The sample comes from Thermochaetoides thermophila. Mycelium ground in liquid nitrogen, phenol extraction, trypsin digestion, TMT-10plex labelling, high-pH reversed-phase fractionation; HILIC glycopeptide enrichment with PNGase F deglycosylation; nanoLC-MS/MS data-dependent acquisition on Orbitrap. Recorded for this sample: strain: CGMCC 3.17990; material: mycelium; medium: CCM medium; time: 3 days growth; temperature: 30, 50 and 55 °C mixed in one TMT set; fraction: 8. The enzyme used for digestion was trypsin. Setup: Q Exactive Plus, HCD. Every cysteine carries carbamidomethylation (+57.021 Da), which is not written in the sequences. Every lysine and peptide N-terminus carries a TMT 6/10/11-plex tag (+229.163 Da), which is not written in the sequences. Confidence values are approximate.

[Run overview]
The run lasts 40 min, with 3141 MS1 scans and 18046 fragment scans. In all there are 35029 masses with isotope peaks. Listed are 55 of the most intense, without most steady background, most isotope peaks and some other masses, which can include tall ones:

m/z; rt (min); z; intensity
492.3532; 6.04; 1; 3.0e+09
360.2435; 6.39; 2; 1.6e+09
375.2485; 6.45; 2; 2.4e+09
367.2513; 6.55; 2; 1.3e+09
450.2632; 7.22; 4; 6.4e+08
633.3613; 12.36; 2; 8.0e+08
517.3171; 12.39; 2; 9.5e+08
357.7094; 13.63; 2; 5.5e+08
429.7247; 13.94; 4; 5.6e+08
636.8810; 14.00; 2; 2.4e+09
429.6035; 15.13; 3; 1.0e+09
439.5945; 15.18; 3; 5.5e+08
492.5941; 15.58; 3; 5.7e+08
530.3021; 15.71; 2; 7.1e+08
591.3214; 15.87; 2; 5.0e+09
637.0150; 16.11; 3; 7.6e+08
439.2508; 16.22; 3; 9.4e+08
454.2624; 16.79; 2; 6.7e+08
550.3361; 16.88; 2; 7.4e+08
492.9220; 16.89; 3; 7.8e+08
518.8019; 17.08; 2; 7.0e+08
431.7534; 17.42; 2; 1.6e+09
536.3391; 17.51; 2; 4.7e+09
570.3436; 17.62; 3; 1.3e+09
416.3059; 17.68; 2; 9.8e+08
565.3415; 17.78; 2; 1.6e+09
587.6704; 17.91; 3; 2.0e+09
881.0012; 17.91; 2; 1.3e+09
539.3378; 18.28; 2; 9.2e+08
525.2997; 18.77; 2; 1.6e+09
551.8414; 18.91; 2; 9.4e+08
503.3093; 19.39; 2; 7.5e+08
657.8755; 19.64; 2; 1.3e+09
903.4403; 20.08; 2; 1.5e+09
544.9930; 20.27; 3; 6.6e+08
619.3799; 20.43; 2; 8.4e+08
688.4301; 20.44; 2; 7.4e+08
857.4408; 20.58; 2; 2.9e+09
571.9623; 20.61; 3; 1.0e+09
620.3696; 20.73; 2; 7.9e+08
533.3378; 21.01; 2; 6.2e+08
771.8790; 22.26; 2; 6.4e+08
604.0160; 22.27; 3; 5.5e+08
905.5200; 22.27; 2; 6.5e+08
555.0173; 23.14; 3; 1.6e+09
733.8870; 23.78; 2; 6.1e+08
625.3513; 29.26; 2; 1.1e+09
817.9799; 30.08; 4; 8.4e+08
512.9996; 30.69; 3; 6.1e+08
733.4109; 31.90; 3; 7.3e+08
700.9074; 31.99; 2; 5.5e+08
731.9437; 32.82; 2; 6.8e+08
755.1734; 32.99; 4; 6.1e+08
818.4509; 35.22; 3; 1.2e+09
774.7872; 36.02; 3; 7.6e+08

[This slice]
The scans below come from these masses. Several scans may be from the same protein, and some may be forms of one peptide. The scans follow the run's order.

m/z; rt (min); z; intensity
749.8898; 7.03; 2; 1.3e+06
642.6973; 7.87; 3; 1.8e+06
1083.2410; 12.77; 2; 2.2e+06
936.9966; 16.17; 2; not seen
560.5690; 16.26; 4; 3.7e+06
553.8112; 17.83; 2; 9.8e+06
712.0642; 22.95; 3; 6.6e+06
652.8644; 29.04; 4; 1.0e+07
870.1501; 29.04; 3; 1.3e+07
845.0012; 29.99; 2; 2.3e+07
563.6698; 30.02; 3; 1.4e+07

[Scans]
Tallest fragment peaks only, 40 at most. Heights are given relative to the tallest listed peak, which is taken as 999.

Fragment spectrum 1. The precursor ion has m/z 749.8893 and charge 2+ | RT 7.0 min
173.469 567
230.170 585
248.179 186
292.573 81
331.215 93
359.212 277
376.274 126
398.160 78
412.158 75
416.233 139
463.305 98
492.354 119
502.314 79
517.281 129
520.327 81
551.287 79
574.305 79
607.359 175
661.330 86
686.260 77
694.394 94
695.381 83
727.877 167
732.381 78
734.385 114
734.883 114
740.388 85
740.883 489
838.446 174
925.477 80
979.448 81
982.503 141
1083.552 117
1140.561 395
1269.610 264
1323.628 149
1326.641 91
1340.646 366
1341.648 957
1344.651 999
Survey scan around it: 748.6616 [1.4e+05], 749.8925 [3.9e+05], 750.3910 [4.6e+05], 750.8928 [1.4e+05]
Identified fragments: whole tag 230.170, a1 331.215, b1 359.212, y1 376.274, b2 416.233, y2 463.305, y3-18 502.314, b3 517.281, y3 520.327, b4 574.305, y4 607.359, b5 661.330, y5 694.394, p-18(2+) 740.883, y7 838.446, y8 925.477, b9 979.448, y9 982.503, y10 1083.552, y11 1140.561
Hits:
#1 EGTGSGSSSGSK - 0.99

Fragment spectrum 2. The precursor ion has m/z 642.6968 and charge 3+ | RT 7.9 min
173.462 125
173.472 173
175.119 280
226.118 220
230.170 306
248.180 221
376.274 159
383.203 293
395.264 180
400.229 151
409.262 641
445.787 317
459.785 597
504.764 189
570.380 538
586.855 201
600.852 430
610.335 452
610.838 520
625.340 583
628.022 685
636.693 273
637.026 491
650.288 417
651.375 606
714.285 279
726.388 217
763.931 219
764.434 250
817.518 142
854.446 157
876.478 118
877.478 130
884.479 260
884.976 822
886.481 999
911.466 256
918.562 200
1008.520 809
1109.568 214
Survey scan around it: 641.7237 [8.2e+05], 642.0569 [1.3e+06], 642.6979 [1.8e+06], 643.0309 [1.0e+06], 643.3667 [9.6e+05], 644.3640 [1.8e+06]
Identified fragments: y1 175.119, internal PQ 226.118, whole tag 230.170, y3-17 383.203, y3 400.229, b3(2+) 409.262, b4(2+) 459.785, y9(2+) 504.764, b7(2+) 600.852, y5 625.340, p-18(3+) 636.693, p-17(3+) 637.026, b8(2+) 651.375, y6 726.388, b10(2+) 763.931, b10(2+)+i 764.434, b3 817.518, y7 854.446, b12(2+) 876.478, y8 911.466, b4 918.562, y9 1008.520, y10 1109.568
Hits:
#1 KTETPGQTPQPQR - 0.99

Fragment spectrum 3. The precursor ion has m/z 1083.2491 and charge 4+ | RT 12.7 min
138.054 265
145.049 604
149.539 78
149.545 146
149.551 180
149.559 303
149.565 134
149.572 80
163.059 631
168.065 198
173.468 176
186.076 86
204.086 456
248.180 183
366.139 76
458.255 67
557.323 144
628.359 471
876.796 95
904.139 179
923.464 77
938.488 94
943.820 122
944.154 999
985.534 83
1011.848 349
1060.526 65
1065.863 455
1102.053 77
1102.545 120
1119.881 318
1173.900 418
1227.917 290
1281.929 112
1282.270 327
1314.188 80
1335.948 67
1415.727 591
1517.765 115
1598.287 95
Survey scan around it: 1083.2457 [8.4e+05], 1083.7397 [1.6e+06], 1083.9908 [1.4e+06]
Identified fragments: -
Hits: unidentified

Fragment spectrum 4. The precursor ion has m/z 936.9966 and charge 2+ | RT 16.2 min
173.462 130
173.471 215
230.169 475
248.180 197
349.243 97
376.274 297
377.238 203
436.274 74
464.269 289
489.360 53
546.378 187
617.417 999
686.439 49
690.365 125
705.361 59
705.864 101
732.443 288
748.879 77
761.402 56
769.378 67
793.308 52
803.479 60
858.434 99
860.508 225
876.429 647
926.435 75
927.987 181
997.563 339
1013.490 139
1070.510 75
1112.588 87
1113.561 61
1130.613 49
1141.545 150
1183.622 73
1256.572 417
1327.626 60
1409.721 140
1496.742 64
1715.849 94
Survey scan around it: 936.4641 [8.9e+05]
Identified fragments: -
Hits: no reliable match

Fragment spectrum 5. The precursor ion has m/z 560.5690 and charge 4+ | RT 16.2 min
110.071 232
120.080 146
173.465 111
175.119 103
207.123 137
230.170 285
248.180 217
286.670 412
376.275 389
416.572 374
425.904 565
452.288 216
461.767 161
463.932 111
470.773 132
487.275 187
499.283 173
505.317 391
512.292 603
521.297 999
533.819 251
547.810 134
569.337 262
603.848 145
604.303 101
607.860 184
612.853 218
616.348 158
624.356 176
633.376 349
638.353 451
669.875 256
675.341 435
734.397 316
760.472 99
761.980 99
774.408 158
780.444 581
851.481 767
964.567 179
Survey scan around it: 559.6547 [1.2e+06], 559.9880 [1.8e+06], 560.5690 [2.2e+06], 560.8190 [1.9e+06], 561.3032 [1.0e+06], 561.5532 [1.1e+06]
Identified fragments: immonium H 110.071, immonium F 120.080, whole tag 230.170, b3(2+) 286.670, y1 376.275, b10(3+) 425.904, b7-18(2+) 461.767, b7(2+) 470.773, b12(3+) 487.275, y2 505.317, b8-18(2+) 512.292, b8(2+) 521.297, y3-17 616.348, y3 633.376, b10(2+) 638.353, y4 780.444, y5 851.481, y6 964.567
Hits:
#1 RADAPVTTPHIAFQEK - 0.99

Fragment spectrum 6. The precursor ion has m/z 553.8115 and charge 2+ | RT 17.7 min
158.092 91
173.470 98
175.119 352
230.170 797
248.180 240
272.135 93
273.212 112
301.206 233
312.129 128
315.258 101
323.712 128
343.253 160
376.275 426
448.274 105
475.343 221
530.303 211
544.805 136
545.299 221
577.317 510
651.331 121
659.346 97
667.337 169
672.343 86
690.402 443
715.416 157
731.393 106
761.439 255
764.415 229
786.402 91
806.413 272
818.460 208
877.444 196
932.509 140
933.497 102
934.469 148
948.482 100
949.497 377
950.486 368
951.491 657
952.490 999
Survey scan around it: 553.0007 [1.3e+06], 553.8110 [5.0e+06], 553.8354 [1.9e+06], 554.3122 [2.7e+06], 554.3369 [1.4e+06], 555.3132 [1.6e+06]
Identified fragments: y1-17 158.092, y1 175.119, whole tag 230.170, y2-17 272.135, a1 273.212, b1 301.206, b2 448.274, y5 530.303, p-18(2+) 544.805, p-17(2+) 545.299, b3 577.317, y6 659.346, b4 690.402, b5 761.439, y7 806.413, b6 818.460, b7 932.509
Hits:
#1 AFELAGNR - 0.99

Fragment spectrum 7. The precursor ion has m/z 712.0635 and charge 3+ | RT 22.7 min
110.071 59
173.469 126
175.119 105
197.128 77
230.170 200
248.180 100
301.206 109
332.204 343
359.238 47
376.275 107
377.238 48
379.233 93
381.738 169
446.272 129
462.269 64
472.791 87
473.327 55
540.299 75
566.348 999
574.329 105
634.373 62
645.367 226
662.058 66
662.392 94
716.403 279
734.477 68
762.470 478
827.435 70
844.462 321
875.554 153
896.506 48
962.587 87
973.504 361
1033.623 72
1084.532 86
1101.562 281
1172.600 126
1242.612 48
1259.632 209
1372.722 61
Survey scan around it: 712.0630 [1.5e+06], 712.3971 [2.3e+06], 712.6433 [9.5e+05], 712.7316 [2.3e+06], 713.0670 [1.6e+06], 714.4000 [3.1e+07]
Identified fragments: y1 175.119, internal PV 197.128, whole tag 230.170, b1 301.206, y3 359.238, y4 446.272, internal PPAPV 462.269, b4 566.348, y5 574.329, y6 645.367, y7 716.403, a6 734.477, b6 762.470, y8-17 827.435, y8 844.462, b7 875.554, b8 962.587, y9 973.504, b9 1033.623, y10-17 1084.532, y10 1101.562, y11 1172.600, y12-17 1242.612, y12 1259.632, y13 1372.722
Hits:
#1 APPAPVLSAQEQAAQSALR - 0.99

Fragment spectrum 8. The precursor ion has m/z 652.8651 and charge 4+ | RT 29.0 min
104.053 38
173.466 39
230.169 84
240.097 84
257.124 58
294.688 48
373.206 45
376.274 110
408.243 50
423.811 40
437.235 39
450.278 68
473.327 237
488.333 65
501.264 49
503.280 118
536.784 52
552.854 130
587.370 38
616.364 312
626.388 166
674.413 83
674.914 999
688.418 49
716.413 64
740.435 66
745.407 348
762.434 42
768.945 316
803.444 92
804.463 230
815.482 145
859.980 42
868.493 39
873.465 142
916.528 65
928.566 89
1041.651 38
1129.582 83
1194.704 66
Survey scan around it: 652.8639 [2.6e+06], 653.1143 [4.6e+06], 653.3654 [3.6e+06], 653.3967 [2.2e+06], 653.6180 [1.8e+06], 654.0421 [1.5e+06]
Identified fragments: immonium M 104.053, whole tag 230.169, internal QQ 257.124, y1 376.274, y3(2+) 423.811, y7(3+) 450.278, y4(2+) 488.333, b2 503.280, y5(2+) 552.854, b3 616.364, y6(2+) 626.388, y7(2+) 674.914, y8(2+) 740.435, b4 745.407, y9(2+) 768.945, y10(2+) 804.463, y11-17(2+) 859.980, y11(2+) 868.493, b5 873.465, b8 1129.582
Hits:
#1 SWLEQQAGMPFEEIKK - 0.99

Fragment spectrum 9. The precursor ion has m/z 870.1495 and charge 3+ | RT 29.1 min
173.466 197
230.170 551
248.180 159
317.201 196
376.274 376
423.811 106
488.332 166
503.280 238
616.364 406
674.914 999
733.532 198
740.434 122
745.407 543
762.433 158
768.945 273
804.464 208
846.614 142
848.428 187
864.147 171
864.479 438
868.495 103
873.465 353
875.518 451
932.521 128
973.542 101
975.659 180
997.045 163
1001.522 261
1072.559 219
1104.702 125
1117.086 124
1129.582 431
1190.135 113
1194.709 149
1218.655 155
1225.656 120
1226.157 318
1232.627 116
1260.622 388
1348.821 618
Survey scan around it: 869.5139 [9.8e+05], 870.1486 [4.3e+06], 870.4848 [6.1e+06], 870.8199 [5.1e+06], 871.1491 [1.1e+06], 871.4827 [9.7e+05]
Same neutral mass as scan 8, in a different charge state and at about the same time. Shared peaks include scan 8's y1, y3(2+), y4(2+), y7(2+), y8(2+), y9(2+), y10(2+) and y11(2+).
Identified fragments: whole tag 230.170, b1 317.201, y1 376.274, y3(2+) 423.811, y4(2+) 488.332, b2 503.280, b3 616.364, y7(2+) 674.914, y2 733.532, y8(2+) 740.434, b4 745.407, y9(2+) 768.945, y10(2+) 804.464, y3 846.614, p-18(3+) 864.147, p-17(3+) 864.479, y11(2+) 868.495, b5 873.465, y12(2+) 932.521, y4 975.659, y13(2+) 997.045, b6 1001.522, b7 1072.559, y5 1104.702, b15(2+) 1117.086, b8 1129.582, a9 1232.627, b9 1260.622, y7 1348.821
Hits:
#1 SWLEQQAGMPFEEIKK - 0.99

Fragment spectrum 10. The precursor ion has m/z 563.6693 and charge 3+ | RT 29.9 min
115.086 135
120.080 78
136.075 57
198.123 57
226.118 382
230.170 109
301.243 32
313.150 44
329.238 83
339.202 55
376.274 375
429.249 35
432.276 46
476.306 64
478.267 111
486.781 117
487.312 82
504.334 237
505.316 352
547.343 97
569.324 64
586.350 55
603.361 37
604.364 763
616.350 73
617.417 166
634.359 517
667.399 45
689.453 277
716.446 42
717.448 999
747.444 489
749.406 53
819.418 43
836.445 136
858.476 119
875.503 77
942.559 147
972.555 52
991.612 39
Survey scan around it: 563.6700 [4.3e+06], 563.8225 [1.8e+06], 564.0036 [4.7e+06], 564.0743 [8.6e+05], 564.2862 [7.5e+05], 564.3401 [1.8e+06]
Identified fragments: immonium F 120.080, internal PQ-28 198.123, internal PQ 226.118, whole tag 230.170, a1 301.243, b1 329.238, internal LPQ 339.202, y1 376.274, y5-18(2+) 429.249, b2 476.306, y6-17(2+) 478.267, y6(2+) 486.781, y2 505.316, b3 547.343, b4-18 586.350, b4 604.364, y3-18 616.350, y3 634.359, a5 689.453, b5 717.448, y4 747.444, y5-17 858.476, y5 875.503, b7 942.559, y6 972.555
Hits:
#1 VFAGLPQLEEK - 0.99

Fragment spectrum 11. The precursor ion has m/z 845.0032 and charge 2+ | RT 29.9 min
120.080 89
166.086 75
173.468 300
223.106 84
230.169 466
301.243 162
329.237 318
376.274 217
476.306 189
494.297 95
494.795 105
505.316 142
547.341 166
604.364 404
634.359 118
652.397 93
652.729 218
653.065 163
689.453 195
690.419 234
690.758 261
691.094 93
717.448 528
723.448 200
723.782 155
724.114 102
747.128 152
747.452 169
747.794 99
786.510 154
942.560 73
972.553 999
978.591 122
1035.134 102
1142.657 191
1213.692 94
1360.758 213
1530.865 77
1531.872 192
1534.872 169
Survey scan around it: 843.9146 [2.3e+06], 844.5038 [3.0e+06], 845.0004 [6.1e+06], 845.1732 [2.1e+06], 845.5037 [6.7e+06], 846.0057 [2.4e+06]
The same neutral mass as scan 10, at another charge and at about the same time. The peaks in common include scan 10's b3, b4, b5, b7, y1, y2, y3 and y6.
Identified fragments: immonium F 120.080, whole tag 230.169, a1 301.243, b1 329.237, y1 376.274, b2 476.306, y2 505.316, b3 547.341, b4 604.364, y3 634.359, a5 689.453, b5 717.448, b7 942.560, y6 972.553, y8 1142.657, y9 1213.692, y10 1360.758
Hits:
#1 VFAGLPQLEEK - 0.99

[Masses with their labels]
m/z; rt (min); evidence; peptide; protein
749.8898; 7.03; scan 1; EGTGSGSSSGSK; Nudix hydrolase domain-containing protein (G0SFJ3)
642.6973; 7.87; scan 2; KTETPGQTPQPQR; Nudix hydrolase domain-containing protein (G0SFJ3)
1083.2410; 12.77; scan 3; unknown; -
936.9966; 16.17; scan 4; unknown; -
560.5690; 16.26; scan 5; RADAPVTTPHIAFQEK; GTPase-activating protein for-like protein (G0S5U0)
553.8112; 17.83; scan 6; AFELAGNR; GTPase-activating protein for-like protein (G0S5U0)
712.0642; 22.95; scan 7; APPAPVLSAQEQAAQSALR; Putative paired amphipathic helix protein (G0SBV5)
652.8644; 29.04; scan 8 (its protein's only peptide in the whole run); SWLEQQAGMPFEEIKK; Nitronate monooxygenase domain-containing protein (G0SI66) (rests on one peptide)
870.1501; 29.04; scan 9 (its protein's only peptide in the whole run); SWLEQQAGMPFEEIKK; Nitronate monooxygenase domain-containing protein (G0SI66) (rests on one peptide)
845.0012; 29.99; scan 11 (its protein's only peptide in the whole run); VFAGLPQLEEK; Uncharacterized protein (G0SCK4) (rests on one peptide)
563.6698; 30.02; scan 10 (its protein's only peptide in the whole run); VFAGLPQLEEK; Uncharacterized protein (G0SCK4) (rests on one peptide)

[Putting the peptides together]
- Scans 1 and 2: 2 peptides of Nudix hydrolase domain-containing protein (CTHT_0071040, G0SFJ3, Chaetomium thermophilum). These scans cover residues 353-365 and 647-658 of its 1180 residues.
- Scans 5 and 6: 2 peptides of GTPase-activating protein for-like protein (CTHT_0033600, G0S5U0, Chaetomium thermophilum). These scans cover residues 29-36 and 299-314 of its 1077 residues.